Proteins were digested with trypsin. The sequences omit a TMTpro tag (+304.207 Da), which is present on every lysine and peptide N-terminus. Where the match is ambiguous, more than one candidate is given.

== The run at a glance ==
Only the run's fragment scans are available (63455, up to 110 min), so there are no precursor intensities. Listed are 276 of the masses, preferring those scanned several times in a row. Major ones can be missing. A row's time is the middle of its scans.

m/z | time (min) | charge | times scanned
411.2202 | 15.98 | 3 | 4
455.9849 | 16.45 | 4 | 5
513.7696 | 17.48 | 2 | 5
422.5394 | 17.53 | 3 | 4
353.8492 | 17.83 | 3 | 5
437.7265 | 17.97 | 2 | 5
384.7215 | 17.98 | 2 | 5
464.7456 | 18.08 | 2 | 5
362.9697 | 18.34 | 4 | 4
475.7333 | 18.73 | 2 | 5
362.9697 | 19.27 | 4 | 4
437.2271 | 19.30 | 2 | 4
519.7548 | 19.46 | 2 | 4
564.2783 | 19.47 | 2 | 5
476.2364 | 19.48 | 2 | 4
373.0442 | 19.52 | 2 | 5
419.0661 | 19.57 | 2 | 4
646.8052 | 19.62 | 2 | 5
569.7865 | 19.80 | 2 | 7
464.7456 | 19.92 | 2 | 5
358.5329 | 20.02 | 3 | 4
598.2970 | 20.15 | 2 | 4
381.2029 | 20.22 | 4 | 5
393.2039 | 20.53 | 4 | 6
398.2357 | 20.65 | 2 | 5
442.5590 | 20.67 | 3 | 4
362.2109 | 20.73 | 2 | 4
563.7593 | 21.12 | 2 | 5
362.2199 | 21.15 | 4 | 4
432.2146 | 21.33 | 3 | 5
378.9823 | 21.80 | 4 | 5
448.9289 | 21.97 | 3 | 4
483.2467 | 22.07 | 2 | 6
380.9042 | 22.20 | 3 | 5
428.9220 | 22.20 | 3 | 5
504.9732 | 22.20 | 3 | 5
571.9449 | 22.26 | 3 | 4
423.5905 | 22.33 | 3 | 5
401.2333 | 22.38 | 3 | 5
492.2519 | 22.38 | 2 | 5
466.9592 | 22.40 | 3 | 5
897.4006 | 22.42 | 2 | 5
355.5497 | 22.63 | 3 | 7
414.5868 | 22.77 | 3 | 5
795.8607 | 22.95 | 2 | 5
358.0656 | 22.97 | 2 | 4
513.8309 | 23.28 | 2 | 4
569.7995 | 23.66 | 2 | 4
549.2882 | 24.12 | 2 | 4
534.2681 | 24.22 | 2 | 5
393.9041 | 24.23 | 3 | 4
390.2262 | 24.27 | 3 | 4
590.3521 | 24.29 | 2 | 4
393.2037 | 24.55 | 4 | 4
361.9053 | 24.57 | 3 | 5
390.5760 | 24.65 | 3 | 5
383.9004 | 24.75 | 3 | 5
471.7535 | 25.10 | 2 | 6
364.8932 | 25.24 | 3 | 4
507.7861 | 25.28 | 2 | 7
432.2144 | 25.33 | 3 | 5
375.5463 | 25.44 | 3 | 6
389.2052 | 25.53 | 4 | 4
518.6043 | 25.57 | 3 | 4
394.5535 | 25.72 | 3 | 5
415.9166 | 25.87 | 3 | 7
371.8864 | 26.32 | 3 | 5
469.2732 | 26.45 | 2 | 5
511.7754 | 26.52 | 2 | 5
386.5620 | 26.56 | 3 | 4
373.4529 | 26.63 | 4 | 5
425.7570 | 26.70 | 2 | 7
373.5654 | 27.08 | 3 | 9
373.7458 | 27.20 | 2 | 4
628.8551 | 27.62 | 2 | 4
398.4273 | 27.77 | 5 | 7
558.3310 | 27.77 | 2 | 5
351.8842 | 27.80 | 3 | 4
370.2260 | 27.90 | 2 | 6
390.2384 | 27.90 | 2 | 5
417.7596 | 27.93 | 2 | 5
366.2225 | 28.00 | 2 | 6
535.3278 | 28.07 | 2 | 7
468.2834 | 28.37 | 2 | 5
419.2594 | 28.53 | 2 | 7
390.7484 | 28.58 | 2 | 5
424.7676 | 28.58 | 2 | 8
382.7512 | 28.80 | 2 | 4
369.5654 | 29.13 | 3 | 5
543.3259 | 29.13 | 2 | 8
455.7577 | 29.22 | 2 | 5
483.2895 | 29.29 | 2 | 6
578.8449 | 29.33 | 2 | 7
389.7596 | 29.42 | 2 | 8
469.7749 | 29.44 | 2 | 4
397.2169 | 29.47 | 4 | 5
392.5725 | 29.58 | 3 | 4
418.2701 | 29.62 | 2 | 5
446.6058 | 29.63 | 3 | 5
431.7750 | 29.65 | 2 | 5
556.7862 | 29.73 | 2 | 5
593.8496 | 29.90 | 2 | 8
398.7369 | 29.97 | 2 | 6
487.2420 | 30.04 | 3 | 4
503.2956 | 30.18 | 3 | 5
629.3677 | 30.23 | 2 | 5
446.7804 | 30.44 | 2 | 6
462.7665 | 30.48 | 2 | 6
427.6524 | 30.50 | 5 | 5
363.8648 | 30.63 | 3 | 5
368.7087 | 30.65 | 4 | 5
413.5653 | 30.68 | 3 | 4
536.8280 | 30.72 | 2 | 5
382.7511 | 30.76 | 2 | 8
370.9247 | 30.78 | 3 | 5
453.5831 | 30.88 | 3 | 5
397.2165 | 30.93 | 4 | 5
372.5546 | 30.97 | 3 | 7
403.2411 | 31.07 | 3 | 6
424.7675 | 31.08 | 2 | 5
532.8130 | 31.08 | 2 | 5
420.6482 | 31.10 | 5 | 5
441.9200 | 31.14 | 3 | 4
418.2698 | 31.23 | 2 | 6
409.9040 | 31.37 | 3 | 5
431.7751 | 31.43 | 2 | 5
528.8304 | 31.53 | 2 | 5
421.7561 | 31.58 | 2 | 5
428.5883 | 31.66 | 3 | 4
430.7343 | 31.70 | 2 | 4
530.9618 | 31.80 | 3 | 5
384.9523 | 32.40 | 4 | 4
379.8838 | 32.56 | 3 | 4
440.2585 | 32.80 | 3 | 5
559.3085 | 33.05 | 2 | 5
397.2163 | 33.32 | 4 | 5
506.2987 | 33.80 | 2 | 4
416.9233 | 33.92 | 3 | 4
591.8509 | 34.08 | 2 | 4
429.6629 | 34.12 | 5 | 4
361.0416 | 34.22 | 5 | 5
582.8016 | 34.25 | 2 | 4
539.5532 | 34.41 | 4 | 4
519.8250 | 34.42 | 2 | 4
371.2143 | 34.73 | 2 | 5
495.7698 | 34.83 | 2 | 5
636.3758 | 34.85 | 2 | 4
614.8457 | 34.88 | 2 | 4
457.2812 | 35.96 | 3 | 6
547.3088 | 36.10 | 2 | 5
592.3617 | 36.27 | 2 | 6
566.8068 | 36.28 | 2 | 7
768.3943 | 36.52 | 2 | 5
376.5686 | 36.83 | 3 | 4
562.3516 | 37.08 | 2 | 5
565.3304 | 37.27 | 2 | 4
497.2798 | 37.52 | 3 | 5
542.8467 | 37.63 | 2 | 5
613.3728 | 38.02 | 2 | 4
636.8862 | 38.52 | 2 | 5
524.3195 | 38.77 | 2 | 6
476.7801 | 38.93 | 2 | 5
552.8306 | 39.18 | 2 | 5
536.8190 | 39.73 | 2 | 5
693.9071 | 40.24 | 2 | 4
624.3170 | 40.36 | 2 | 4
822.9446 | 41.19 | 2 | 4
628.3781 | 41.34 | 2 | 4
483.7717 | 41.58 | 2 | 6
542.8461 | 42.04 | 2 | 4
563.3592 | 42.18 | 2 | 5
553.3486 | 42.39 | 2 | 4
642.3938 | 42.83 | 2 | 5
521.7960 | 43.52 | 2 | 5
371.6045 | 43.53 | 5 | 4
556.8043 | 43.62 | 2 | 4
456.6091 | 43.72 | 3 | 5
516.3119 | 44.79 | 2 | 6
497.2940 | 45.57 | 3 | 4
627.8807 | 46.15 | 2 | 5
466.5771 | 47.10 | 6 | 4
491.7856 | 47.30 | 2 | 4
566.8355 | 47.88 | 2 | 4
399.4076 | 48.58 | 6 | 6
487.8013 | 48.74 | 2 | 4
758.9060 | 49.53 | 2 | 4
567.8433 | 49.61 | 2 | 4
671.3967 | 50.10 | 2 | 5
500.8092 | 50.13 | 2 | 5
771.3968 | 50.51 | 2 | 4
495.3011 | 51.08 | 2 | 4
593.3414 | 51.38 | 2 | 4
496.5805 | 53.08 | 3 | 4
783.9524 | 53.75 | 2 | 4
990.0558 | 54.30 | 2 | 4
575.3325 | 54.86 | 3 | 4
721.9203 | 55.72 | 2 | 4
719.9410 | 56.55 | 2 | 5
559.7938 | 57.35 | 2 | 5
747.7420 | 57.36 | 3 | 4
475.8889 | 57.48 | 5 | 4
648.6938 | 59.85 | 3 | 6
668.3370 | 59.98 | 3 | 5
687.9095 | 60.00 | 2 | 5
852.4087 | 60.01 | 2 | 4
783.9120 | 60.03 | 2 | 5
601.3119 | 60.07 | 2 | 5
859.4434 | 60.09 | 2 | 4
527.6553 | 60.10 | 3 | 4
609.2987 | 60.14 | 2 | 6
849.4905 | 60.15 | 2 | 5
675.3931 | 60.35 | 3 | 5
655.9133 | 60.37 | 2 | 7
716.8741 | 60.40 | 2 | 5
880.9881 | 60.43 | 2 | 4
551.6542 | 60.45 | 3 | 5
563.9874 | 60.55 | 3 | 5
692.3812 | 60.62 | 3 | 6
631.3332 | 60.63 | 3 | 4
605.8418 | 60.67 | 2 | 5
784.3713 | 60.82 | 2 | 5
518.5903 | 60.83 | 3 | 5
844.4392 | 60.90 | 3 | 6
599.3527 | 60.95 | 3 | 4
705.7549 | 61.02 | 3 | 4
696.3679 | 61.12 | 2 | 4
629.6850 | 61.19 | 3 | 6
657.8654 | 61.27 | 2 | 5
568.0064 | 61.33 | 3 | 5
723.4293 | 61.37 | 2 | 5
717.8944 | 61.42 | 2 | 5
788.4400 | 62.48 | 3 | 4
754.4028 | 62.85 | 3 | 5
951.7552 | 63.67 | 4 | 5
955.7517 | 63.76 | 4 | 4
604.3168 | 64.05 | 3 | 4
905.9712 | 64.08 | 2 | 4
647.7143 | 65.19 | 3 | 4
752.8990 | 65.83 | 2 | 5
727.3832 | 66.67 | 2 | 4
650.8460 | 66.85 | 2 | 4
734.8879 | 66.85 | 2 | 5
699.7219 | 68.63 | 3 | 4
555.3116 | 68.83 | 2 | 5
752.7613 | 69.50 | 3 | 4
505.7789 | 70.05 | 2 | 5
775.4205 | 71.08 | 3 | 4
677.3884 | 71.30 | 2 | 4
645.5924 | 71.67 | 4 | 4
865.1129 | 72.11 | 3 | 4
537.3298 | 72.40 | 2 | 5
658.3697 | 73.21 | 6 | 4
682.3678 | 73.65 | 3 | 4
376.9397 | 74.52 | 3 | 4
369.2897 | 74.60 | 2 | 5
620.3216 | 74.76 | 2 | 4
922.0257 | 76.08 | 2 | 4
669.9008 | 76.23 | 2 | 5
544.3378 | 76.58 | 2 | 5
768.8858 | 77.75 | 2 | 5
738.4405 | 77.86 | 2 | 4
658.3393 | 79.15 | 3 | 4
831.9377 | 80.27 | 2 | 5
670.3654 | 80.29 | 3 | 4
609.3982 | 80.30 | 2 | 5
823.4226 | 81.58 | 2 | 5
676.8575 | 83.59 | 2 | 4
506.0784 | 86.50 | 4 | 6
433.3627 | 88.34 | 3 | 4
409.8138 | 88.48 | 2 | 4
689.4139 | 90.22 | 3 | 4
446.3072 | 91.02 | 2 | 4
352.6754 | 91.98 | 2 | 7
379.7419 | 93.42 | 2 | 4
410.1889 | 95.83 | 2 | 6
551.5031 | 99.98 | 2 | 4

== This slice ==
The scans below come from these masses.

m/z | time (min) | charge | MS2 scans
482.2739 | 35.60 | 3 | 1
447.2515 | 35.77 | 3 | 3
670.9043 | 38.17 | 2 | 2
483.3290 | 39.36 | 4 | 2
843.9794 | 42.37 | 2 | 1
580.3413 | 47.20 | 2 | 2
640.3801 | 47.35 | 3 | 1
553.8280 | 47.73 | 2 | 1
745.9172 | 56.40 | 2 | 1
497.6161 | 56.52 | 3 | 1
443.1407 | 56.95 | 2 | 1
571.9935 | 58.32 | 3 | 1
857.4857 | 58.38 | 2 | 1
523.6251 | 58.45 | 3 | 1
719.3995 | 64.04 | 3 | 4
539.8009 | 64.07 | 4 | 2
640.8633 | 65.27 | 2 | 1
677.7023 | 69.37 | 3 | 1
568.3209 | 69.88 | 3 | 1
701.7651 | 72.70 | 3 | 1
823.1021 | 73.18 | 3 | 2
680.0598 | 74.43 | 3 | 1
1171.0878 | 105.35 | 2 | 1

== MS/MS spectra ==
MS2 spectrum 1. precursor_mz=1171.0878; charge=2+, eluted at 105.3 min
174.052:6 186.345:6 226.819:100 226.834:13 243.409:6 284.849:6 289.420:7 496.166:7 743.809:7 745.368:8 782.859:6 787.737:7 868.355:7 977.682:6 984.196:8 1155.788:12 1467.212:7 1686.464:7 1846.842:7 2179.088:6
Candidates: unassigned

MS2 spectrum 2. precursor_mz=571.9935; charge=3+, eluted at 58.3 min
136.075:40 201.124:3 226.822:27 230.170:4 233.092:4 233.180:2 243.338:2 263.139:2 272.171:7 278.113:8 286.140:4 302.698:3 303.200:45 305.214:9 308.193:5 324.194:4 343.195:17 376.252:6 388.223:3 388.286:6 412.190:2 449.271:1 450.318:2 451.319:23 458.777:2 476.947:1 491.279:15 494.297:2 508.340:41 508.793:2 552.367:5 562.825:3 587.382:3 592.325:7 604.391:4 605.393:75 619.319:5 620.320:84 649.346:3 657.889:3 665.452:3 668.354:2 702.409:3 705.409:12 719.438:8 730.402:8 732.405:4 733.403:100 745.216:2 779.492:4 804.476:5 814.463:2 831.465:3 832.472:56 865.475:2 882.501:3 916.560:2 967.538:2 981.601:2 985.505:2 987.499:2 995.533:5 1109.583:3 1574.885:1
Candidates:
1. ADEIVYNPGK - near certain
Identified fragments: {"y1": 451.32, "y2": 508.34, "y3": 605.39, "y3++": 303.20, "y4": 719.44, "y5": 882.50, "b1": 376.25, "b2": 491.28, "b3": 620.32, "b4": 733.40, "b5": 832.47, "b6": 995.53, "b7": 1109.58, "y3-H2O": 587.38, "y4-NH3": 702.41, "y5-NH3": 865.48, "b5-H2O": 814.46, "a3": 592.33, "a4": 705.41, "a5": 804.48, "a6": 967.54, "int(VY)": 263.14, "int(YN)": 278.11, "imm(Y)": 136.08, "tag ion": 305.21}

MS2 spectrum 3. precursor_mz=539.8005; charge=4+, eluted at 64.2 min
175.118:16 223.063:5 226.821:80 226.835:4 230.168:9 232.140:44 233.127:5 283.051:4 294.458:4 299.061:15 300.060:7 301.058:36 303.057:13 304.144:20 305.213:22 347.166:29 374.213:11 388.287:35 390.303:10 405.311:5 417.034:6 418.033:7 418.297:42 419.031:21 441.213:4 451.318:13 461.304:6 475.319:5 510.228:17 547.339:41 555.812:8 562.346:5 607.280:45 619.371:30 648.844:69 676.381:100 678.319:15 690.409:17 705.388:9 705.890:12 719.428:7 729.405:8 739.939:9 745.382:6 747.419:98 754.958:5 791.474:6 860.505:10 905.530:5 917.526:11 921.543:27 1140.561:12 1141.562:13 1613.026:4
Candidates:
1. IEEALGEKAPYN(+0.98)GR - near certain
Identified fragments: {"y1": 175.12, "y2": 232.14, "y3": 347.17, "y4": 510.23, "y5": 607.28, "y5++": 304.14, "y6": 678.32, "y7++": 555.81, "y9++": 648.84, "y10++": 705.39, "b1": 418.30, "b2": 547.34, "b3": 676.38, "b4": 747.42, "b5": 860.51, "b6": 917.53, "b8++": 739.94, "b4-H2O": 729.41, "a1": 390.30, "a4": 719.43, "int(EK)": 562.35, "int(GEK)": 619.37, "int(GEKA)": 690.41, "tag ion": 305.21, "y10++ isotope": 705.89}

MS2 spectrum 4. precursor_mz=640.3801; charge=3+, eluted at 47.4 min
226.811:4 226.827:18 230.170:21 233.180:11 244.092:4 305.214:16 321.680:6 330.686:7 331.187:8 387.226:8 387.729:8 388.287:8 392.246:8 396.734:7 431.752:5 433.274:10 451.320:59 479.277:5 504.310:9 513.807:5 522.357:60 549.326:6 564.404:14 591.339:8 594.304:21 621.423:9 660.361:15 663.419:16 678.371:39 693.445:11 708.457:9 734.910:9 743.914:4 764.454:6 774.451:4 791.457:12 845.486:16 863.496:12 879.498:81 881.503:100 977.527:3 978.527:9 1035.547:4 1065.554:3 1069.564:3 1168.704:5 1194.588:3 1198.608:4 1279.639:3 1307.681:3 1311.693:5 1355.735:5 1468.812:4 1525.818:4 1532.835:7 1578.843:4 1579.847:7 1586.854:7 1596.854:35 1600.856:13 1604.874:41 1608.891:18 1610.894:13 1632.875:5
Candidates:
1. SSDKAEELK - near certain
Identified fragments: {"y1": 451.32, "y2": 564.40, "y3": 693.45, "y6++": 663.42, "y8++": 764.45, "b1": 392.25, "b2": 479.28, "b3": 594.30, "b4++": 513.81, "b5++": 549.33, "b7": 1355.74, "b7++": 678.37, "b8": 1468.81, "b8++": 734.91, "tag ion": 305.21}
Further peaks fit a co-eluting peptide: QASSLADGSSSVAK, 3+, precursor 639.36. Ions: b2 504.31, y2 522.36, b3 591.34, y3 621.42, y4 708.46, b5 791.46, b7 977.53

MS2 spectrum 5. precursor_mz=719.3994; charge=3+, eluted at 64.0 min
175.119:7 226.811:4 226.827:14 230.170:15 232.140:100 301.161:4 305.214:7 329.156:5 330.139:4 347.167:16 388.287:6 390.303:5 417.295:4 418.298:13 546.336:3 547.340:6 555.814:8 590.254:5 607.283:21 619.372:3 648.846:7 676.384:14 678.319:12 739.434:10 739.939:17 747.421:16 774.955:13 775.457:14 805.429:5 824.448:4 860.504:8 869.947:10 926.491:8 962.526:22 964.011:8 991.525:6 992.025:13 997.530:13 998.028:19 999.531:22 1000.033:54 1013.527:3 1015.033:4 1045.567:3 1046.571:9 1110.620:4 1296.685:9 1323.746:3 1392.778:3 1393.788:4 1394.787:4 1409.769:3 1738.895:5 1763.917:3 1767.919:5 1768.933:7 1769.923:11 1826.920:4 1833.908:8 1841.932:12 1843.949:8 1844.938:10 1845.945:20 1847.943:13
Same neutral mass as scan 3, at another charge and at about the same time. Shared peaks include that scan's b8++, y1, y2, y3, y5, y6, y7++ and y9++.
Candidates:
1. IEEALGEKAPYN(+0.98)GR - near certain
Identified fragments: {"y1": 175.12, "y2": 232.14, "y3": 347.17, "y5": 607.28, "y6": 678.32, "y7": 1110.62, "y7++": 555.81, "y9": 1296.69, "y9++": 648.85, "y10": 1409.77, "y12++": 805.43, "y13": 1738.90, "y13++": 869.95, "b1": 418.30, "b2": 547.34, "b3": 676.38, "b4": 747.42, "b5": 860.50, "b7": 1046.57, "b8++": 739.94, "b9++": 775.46, "y3-H2O": 329.16, "y3-NH3": 330.14, "y5-NH3": 590.25, "a1": 390.30, "int(GEK)": 619.37, "tag ion": 305.21}

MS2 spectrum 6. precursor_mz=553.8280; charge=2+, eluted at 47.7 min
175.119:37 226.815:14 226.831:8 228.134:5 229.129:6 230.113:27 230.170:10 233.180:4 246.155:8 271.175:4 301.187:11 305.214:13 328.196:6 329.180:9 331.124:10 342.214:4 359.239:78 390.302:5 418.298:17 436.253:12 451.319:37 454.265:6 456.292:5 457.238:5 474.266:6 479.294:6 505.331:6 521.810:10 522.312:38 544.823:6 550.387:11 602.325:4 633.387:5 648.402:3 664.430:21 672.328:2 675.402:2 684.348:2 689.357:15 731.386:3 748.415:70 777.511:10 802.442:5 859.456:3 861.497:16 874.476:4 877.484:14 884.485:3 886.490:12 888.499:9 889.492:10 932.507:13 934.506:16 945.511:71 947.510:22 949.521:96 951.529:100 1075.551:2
Candidates:
1. LSQDLAR - near certain
Identified fragments: {"y1": 175.12, "y2": 246.16, "y3": 359.24, "y4": 474.27, "y5": 602.33, "y6": 689.36, "b1": 418.30, "b2": 505.33, "b3": 633.39, "b4": 748.42, "b5": 861.50, "y2-NH3": 229.13, "y3-NH3": 342.21, "y4-NH3": 457.24, "y6-NH3": 672.33, "b4-NH3": 731.39, "a1": 390.30, "prec-H2O++": 544.82, "int(SQD)": 331.12, "tag ion": 305.21}

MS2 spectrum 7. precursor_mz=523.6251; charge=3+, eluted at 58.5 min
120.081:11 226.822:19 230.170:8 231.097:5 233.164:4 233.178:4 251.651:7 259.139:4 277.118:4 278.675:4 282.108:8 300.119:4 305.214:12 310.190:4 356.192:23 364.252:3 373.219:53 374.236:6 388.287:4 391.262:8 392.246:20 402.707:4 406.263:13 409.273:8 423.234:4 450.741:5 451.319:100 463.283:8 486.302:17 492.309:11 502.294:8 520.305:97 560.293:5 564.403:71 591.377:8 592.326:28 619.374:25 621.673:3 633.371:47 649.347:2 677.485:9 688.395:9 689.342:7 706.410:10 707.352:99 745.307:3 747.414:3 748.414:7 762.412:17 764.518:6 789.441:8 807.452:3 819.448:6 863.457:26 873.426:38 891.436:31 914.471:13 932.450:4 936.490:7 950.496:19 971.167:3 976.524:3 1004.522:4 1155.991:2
Candidates:
1. SQVSTEFIPTR - near certain
Identified fragments: {"y3": 373.22, "y4": 486.30, "y5": 633.37, "y6": 762.41, "y7": 863.46, "y8": 950.50, "b1": 392.25, "b2": 520.31, "b3": 619.37, "b4": 706.41, "b5": 807.45, "b6": 936.49, "y2-NH3": 259.14, "y3-NH3": 356.19, "b2-H2O": 502.29, "b4-H2O": 688.40, "b5-H2O": 789.44, "a1": 364.25, "a2": 492.31, "a3": 591.38, "int(TE)": 231.10, "int(EF)": 277.12, "imm(F)": 120.08, "tag ion": 305.21}
Further peaks fit a co-eluting peptide: TGEDPSLLK, 3+, precursor 523.31. Ions: y1 451.32, b2 463.28, y2 564.40, b3 592.33, y3 677.49, b4 707.35, y4 764.52, b6 891.44, b7 1004.52

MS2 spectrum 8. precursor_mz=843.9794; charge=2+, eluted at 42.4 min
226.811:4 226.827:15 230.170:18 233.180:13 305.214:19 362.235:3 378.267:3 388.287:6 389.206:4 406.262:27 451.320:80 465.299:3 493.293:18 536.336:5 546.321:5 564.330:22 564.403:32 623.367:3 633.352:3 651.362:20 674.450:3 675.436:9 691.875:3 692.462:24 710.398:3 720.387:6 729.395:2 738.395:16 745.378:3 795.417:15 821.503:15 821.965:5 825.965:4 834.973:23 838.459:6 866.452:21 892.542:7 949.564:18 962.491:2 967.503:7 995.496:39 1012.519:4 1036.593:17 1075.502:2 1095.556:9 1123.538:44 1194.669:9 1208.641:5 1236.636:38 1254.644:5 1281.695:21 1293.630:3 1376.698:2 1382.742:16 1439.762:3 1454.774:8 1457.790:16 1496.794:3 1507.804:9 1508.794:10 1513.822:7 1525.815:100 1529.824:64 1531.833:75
Candidates:
1. TSASSGAEQIK - near certain
Identified fragments: {"y1": 451.32, "y2": 564.40, "y3": 692.46, "y4": 821.50, "y5": 892.54, "y6": 949.56, "y7": 1036.59, "y9": 1194.67, "y10": 1281.70, "b1": 406.26, "b2": 493.29, "b3": 564.33, "b4": 651.36, "b5": 738.40, "b6": 795.42, "b7": 866.45, "b8": 995.50, "b10": 1236.64, "y3-H2O": 674.45, "y3-NH3": 675.44, "b3-H2O": 546.32, "b4-H2O": 633.35, "b5-H2O": 720.39, "a1": 378.27, "a2": 465.30, "a3": 536.34, "a4": 623.37, "a5": 710.40, "a7": 838.46, "a8": 967.50, "a10": 1208.64, "prec-H2O++": 834.97, "tag ion": 305.21}

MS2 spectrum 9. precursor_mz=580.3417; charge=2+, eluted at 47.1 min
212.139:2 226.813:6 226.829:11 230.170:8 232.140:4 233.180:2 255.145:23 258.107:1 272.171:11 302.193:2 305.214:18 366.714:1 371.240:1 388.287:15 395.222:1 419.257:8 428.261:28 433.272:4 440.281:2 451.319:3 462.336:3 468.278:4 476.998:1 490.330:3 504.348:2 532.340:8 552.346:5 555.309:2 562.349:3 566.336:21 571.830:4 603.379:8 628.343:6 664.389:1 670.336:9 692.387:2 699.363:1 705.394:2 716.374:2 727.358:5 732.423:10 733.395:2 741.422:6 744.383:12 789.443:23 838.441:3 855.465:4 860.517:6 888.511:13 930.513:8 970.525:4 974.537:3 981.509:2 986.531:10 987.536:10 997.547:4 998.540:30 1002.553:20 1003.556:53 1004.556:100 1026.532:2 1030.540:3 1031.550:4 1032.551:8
Candidates:
1. NLAEGVPR - near certain
Identified fragments: {"y2": 272.17, "y3": 371.24, "y4": 428.26, "y6": 628.34, "y7": 741.42, "b1": 419.26, "b2": 532.34, "b3": 603.38, "b4": 732.42, "b5": 789.44, "b6": 888.51, "y2-NH3": 255.15, "a2": 504.35, "a6": 860.52, "prec-NH3++": 571.83, "int(AEG)": 258.11, "tag ion": 305.21}

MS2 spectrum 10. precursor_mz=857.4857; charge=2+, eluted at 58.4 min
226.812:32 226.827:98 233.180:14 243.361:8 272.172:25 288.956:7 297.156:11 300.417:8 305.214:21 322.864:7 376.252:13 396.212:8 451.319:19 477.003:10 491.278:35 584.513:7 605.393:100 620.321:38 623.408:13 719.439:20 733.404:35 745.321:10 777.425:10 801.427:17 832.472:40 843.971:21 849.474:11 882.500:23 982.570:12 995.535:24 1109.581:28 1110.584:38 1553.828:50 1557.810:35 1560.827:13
The same neutral mass as scan 2, at another charge and at about the same time. Shared peaks include scan 2's b4, b5, b6, b7, y1, y3, y4 and y5.
Candidates:
1. ADEIVYNPGK - near certain
Identified fragments: {"y1": 451.32, "y3": 605.39, "y4": 719.44, "y5": 882.50, "b1": 376.25, "b2": 491.28, "b3": 620.32, "b4": 733.40, "b5": 832.47, "b6": 995.54, "b7": 1109.58, "tag ion": 305.21, "b7 isotope": 1110.58}

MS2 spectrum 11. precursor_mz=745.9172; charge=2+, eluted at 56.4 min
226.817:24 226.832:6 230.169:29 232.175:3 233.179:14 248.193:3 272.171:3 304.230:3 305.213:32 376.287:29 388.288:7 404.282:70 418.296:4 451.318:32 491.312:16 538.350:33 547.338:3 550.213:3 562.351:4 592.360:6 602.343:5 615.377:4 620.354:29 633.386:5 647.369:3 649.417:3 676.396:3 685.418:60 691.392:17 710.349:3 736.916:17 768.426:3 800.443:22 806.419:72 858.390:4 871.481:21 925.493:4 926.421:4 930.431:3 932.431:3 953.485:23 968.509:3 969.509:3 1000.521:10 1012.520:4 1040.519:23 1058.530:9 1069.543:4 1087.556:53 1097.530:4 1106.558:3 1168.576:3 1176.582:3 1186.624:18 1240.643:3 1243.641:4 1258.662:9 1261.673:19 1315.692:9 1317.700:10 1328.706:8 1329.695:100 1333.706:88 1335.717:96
Candidates:
1. VSEADFSK - near certain
Identified fragments: {"y1": 451.32, "y2": 538.35, "y3": 685.42, "y4": 800.44, "y5": 871.48, "y6": 1000.52, "y7": 1087.56, "b1": 404.28, "b2": 491.31, "b3": 620.35, "b4": 691.39, "b5": 806.42, "b6": 953.49, "b7": 1040.52, "y7-H2O": 1069.54, "b3-H2O": 602.34, "a1": 376.29, "a3": 592.36, "a6": 925.49, "a7": 1012.52, "prec-H2O++": 736.92, "tag ion": 305.21}

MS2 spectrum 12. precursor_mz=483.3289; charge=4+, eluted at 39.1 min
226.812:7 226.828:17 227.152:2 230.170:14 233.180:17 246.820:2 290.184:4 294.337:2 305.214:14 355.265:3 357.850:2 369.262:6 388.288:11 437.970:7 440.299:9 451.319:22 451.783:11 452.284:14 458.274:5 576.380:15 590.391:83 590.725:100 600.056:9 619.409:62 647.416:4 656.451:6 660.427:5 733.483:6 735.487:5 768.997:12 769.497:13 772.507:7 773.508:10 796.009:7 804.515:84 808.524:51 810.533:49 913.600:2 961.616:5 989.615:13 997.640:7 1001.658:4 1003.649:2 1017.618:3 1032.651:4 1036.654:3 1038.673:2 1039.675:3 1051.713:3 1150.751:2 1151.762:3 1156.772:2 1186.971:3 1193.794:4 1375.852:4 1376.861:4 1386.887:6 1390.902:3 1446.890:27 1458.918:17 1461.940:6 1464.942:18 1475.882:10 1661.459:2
Candidates:
1. KAAKPAK - toss-up
Identified fragments: {"y1": 451.32, "y3": 619.41, "y4": 1051.71, "y6": 1193.79, "b1++": 369.26, "b3++": 440.30, "b4++": 656.45, "b4+++": 437.97, "tag ion": 305.21}

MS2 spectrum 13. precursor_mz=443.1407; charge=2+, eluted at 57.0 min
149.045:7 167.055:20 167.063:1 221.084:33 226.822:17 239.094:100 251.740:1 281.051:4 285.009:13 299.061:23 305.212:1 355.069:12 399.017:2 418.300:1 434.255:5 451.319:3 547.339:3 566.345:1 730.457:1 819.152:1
Candidates: unknown

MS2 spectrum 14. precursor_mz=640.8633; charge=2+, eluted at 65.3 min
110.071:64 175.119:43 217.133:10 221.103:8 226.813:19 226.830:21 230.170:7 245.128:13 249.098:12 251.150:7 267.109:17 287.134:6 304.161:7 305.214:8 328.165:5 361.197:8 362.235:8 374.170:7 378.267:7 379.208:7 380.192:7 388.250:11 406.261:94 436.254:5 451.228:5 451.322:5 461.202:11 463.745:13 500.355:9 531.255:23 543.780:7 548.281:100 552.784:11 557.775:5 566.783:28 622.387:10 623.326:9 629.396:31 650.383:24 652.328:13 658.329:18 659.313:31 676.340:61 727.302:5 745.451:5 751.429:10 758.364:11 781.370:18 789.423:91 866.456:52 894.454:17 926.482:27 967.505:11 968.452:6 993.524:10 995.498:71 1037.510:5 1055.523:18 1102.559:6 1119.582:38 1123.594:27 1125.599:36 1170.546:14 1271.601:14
Candidates:
1. MTDELVIR - very likely
Identified fragments: {"y1": 175.12, "y4": 500.36, "y5": 629.40, "b1": 436.25, "b3": 652.33, "b4": 781.37, "b5": 894.45, "b6": 993.52, "tag ion": 305.21}
Further peaks fit a co-eluting peptide: TPFTDEHLQPFER, 3+, precursor 641.00. Ions: y2 304.16, y3 451.23, y4 548.28, b3 650.38, y5 676.34, b4 751.43, y6 789.42, b5 866.46, y7 926.48, b6 995.50, y8 1055.52, y9 1170.55, y10 1271.60

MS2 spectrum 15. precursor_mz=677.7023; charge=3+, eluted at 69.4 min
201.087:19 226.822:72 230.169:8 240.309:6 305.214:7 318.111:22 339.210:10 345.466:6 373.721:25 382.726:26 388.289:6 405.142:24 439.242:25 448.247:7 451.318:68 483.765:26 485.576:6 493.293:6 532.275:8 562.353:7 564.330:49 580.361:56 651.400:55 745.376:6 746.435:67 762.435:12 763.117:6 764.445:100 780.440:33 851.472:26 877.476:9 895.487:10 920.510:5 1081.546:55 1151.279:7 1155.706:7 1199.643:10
Candidates:
1. TSALSMADVAEAEK - near certain
Identified fragments: {"y1": 451.32, "y2": 580.36, "y3": 651.40, "y4": 780.44, "y5": 851.47, "b2": 493.29, "b3": 564.33, "b5": 764.45, "b6": 895.49, "b8": 1081.55, "y2-H2O": 562.35, "y4-H2O": 762.44, "b5-H2O": 746.44, "b6-H2O": 877.48, "int(AE)": 201.09, "int(MAD)": 318.11, "int(SMAD)": 405.14, "tag ion": 305.21}

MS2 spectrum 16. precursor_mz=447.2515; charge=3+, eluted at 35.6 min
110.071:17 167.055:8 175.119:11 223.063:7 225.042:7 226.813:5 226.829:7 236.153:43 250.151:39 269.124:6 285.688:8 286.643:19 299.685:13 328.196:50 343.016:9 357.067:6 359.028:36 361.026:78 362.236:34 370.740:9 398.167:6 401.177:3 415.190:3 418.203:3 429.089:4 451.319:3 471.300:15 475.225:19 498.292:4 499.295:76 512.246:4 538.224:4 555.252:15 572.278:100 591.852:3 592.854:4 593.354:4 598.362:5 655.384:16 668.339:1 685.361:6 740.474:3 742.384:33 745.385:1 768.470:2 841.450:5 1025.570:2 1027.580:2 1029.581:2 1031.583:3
Candidates:
1. GHVGIPGNER - near certain
Identified fragments: {"y1": 175.12, "y3": 418.20, "y4": 475.23, "y5": 572.28, "y5++": 286.64, "y6": 685.36, "y7": 742.38, "y8": 841.45, "b1": 362.24, "b2": 499.30, "b2++": 250.15, "b3": 598.36, "b3++": 299.69, "b4": 655.38, "b4++": 328.20, "b5": 768.47, "y3-NH3": 401.18, "y5-NH3": 555.25, "y6-NH3": 668.34, "a2": 471.30, "a5": 740.47, "int(PGN)": 269.12, "int(PGNE)": 398.17, "imm(H)": 110.07}

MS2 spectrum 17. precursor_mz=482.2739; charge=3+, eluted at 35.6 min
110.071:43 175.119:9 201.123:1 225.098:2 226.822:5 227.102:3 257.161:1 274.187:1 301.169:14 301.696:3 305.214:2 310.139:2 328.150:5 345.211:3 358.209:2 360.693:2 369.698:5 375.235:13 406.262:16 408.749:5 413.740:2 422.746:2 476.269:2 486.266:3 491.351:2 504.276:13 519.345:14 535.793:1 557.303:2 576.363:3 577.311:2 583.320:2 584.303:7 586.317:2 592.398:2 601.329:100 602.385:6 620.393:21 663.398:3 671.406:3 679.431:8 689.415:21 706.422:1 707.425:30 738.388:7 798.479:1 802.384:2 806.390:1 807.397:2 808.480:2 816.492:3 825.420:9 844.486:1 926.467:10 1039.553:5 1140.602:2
Candidates:
1. TLTSHPETVR - near certain
Identified fragments: {"y1": 175.12, "y2": 274.19, "y3": 375.24, "y4": 504.28, "y5": 601.33, "y5++": 301.17, "y6": 738.39, "y6++": 369.70, "y7": 825.42, "y8": 926.47, "y9": 1039.55, "b1": 406.26, "b2": 519.35, "b3": 620.39, "b4": 707.43, "b5": 844.49, "b5++": 422.75, "b7++": 535.79, "b8++": 586.32, "y2-NH3": 257.16, "y3-NH3": 358.21, "y4-H2O": 486.27, "y5-H2O": 583.32, "y5-NH3": 584.30, "y6-H2O++": 360.69, "b3-H2O": 602.39, "b4-H2O": 689.42, "b5-H2O++": 413.74, "b8-H2O++": 577.31, "a2": 491.35, "a3": 592.40, "a4": 679.43, "a5": 816.49, "prec-H2O+++": 476.27, "int(TV)": 201.12, "int(SH)": 225.10, "int(PE)": 227.10, "int(PET-H2O)": 310.14, "int(PET)": 328.15, "imm(H)": 110.07, "tag ion": 305.21}

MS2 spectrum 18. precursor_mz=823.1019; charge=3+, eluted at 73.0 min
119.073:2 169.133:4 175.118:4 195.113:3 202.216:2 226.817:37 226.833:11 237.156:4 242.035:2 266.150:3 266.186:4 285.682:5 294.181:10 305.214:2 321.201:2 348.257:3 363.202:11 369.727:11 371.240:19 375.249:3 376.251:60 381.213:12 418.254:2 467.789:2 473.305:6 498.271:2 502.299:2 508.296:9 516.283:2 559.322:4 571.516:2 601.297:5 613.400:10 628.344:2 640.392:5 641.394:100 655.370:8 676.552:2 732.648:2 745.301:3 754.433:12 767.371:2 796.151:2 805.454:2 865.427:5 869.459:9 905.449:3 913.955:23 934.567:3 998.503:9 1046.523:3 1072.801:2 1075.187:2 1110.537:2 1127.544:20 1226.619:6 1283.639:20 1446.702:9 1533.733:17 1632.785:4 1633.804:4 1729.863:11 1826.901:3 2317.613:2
Candidates:
1. APPAPPVSYGVEEDVFHPVR - near certain
Identified fragments: {"y1": 175.12, "y3": 371.24, "y4": 508.30, "y5": 655.37, "y6": 754.43, "y7": 869.46, "y8": 998.50, "y9": 1127.54, "y10": 1226.62, "y11": 1283.64, "y12": 1446.70, "y13": 1533.73, "y13++": 767.37, "y14": 1632.79, "y15": 1729.86, "y15++": 865.43, "y16": 1826.90, "y16++": 913.96, "y19++": 1046.52, "b1": 376.25, "b2": 473.31, "b4": 641.39, "b7": 934.57, "y16-NH3++": 905.45, "a1": 348.26, "a4": 613.40, "int(PP)": 195.11, "int(PPA)": 266.15, "int(PPV)": 294.18, "int(PPAP)": 363.20, "int(PPVS)": 381.21, "int(PPAPPV)": 559.32, "int(PPVSYG)": 601.30, "tag ion": 305.21}

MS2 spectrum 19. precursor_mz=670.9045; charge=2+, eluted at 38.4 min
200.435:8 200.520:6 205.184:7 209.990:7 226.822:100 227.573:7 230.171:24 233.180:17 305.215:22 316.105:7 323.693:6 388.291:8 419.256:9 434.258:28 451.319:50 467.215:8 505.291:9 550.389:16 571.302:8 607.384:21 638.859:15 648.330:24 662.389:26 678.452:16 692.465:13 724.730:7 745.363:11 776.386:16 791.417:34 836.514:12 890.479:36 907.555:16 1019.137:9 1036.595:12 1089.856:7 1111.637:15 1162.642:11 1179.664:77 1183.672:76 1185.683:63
Candidates:
1. EASAQVK - very likely
Identified fragments: {"y1": 451.32, "y2": 550.39, "y3": 678.45, "y5": 836.51, "y6": 907.56, "b1": 434.26, "b2": 505.29, "b5": 791.42, "b6": 890.48, "prec-NH3++": 662.39, "tag ion": 305.22}

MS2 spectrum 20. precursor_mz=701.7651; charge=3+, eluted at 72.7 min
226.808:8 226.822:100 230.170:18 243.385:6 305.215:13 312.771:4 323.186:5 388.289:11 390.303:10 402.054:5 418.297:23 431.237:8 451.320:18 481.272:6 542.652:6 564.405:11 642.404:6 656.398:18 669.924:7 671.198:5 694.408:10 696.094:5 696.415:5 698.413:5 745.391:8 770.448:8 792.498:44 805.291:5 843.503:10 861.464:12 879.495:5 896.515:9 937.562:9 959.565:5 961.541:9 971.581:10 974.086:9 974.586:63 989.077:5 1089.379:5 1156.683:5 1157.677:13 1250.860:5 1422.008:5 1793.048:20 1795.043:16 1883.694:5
Candidates:
1. IFEANKPMLK - near certain
Identified fragments: {"y1": 451.32, "y2": 564.41, "y4": 792.50, "y6++": 669.92, "y9++": 843.50, "b1": 418.30, "b3": 694.41, "b5": 879.50, "b6++": 656.40, "b8++": 770.45, "b7-NH3++": 696.42, "a1": 390.30, "prec-NH3+++": 696.09, "tag ion": 305.22}

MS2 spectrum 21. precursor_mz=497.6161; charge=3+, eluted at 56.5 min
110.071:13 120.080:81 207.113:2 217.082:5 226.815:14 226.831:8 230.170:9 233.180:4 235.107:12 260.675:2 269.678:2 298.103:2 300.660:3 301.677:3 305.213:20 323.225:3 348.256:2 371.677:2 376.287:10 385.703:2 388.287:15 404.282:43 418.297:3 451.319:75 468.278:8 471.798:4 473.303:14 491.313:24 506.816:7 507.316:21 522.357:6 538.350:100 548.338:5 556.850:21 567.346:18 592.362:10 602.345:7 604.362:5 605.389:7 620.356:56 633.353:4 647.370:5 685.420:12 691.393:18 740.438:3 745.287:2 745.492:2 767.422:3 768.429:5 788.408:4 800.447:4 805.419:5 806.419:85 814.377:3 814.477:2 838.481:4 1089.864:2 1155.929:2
The same neutral mass as scan 11, in a different charge state and at about the same time. Recurring here: scan 11's b2, b3, b4, b5, y1, y2, y3 and y4.
Candidates:
1. VSEADFSK - near certain
Identified fragments: {"y1": 451.32, "y2": 538.35, "y2++": 269.68, "y3": 685.42, "y4": 800.45, "b1": 404.28, "b2": 491.31, "b3": 620.36, "b4": 691.39, "b5": 806.42, "y2-H2O++": 260.68, "b2-H2O": 473.30, "b3-H2O": 602.35, "b5-H2O": 788.41, "a1": 376.29, "a3": 592.36, "int(FS-CO)": 207.11, "int(SE)": 217.08, "int(FS)": 235.11, "imm(F)": 120.08, "tag ion": 305.21}

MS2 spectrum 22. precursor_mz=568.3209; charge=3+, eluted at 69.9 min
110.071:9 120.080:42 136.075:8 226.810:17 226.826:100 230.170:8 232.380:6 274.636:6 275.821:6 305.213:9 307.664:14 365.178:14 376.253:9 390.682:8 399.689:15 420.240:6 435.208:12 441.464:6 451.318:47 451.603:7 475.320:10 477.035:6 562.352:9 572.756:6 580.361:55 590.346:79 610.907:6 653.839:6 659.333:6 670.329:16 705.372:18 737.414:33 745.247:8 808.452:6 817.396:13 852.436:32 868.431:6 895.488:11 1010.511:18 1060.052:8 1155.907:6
Candidates:
1. AVDFASDIEK - near certain
Identified fragments: {"y1": 451.32, "y2": 580.36, "b1": 376.25, "b2": 475.32, "b3": 590.35, "b4": 737.41, "b5": 808.45, "b6": 895.49, "b7": 1010.51, "a3": 562.35, "imm(F)": 120.08, "tag ion": 305.21}

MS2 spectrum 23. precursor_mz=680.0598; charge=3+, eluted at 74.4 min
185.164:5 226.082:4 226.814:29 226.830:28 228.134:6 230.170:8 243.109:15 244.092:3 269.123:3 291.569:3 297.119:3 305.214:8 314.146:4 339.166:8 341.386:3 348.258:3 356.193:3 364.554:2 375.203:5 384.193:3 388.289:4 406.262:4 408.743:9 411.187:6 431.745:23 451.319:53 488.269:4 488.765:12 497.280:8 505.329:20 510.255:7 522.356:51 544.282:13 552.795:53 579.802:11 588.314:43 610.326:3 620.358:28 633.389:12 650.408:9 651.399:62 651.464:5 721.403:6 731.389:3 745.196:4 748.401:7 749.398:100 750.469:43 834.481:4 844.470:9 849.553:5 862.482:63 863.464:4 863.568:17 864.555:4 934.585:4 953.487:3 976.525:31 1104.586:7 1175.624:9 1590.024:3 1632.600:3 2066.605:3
Candidates:
1. TVDELNQALVEAK - near certain
Identified fragments: {"y1": 451.32, "y2": 522.36, "y3": 651.40, "y4": 750.47, "y6": 934.59, "b1": 406.26, "b2": 505.33, "b3": 620.36, "b4": 749.40, "b5": 862.48, "b6": 976.53, "b7": 1104.59, "b8": 1175.62, "y3-H2O": 633.39, "b4-H2O": 731.39, "b5-H2O": 844.47, "a4": 721.40, "int(LN)": 228.13, "int(NQ)": 243.11, "int(NQA)": 314.15, "int(LNQ)": 356.19, "tag ion": 305.21}

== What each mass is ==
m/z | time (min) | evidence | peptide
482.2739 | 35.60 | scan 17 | TLTSHPETVR
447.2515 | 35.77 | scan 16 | GHVGIPGNER
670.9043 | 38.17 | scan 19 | EASAQVK
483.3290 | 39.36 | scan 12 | KAAKPAK (uncertain)
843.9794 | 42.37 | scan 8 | TSASSGAEQIK
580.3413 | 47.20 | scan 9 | NLAEGVPR
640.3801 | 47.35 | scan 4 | SSDKAEELK
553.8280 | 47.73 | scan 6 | LSQDLAR
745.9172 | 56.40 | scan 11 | VSEADFSK
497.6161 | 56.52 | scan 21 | VSEADFSK
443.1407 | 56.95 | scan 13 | no label
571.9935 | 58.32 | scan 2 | ADEIVYNPGK
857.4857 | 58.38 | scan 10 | ADEIVYNPGK
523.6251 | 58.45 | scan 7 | SQVSTEFIPTR
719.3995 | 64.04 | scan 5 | IEEALGEKAPYN(+0.98)GR
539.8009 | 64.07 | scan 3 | IEEALGEKAPYN(+0.98)GR
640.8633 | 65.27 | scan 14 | MTDELVIR
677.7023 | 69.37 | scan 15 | TSALSMADVAEAEK
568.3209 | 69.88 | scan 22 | AVDFASDIEK
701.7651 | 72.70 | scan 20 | IFEANKPMLK
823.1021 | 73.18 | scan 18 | APPAPPVSYGVEEDVFHPVR
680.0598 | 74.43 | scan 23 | TVDELNQALVEAK
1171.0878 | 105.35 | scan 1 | no label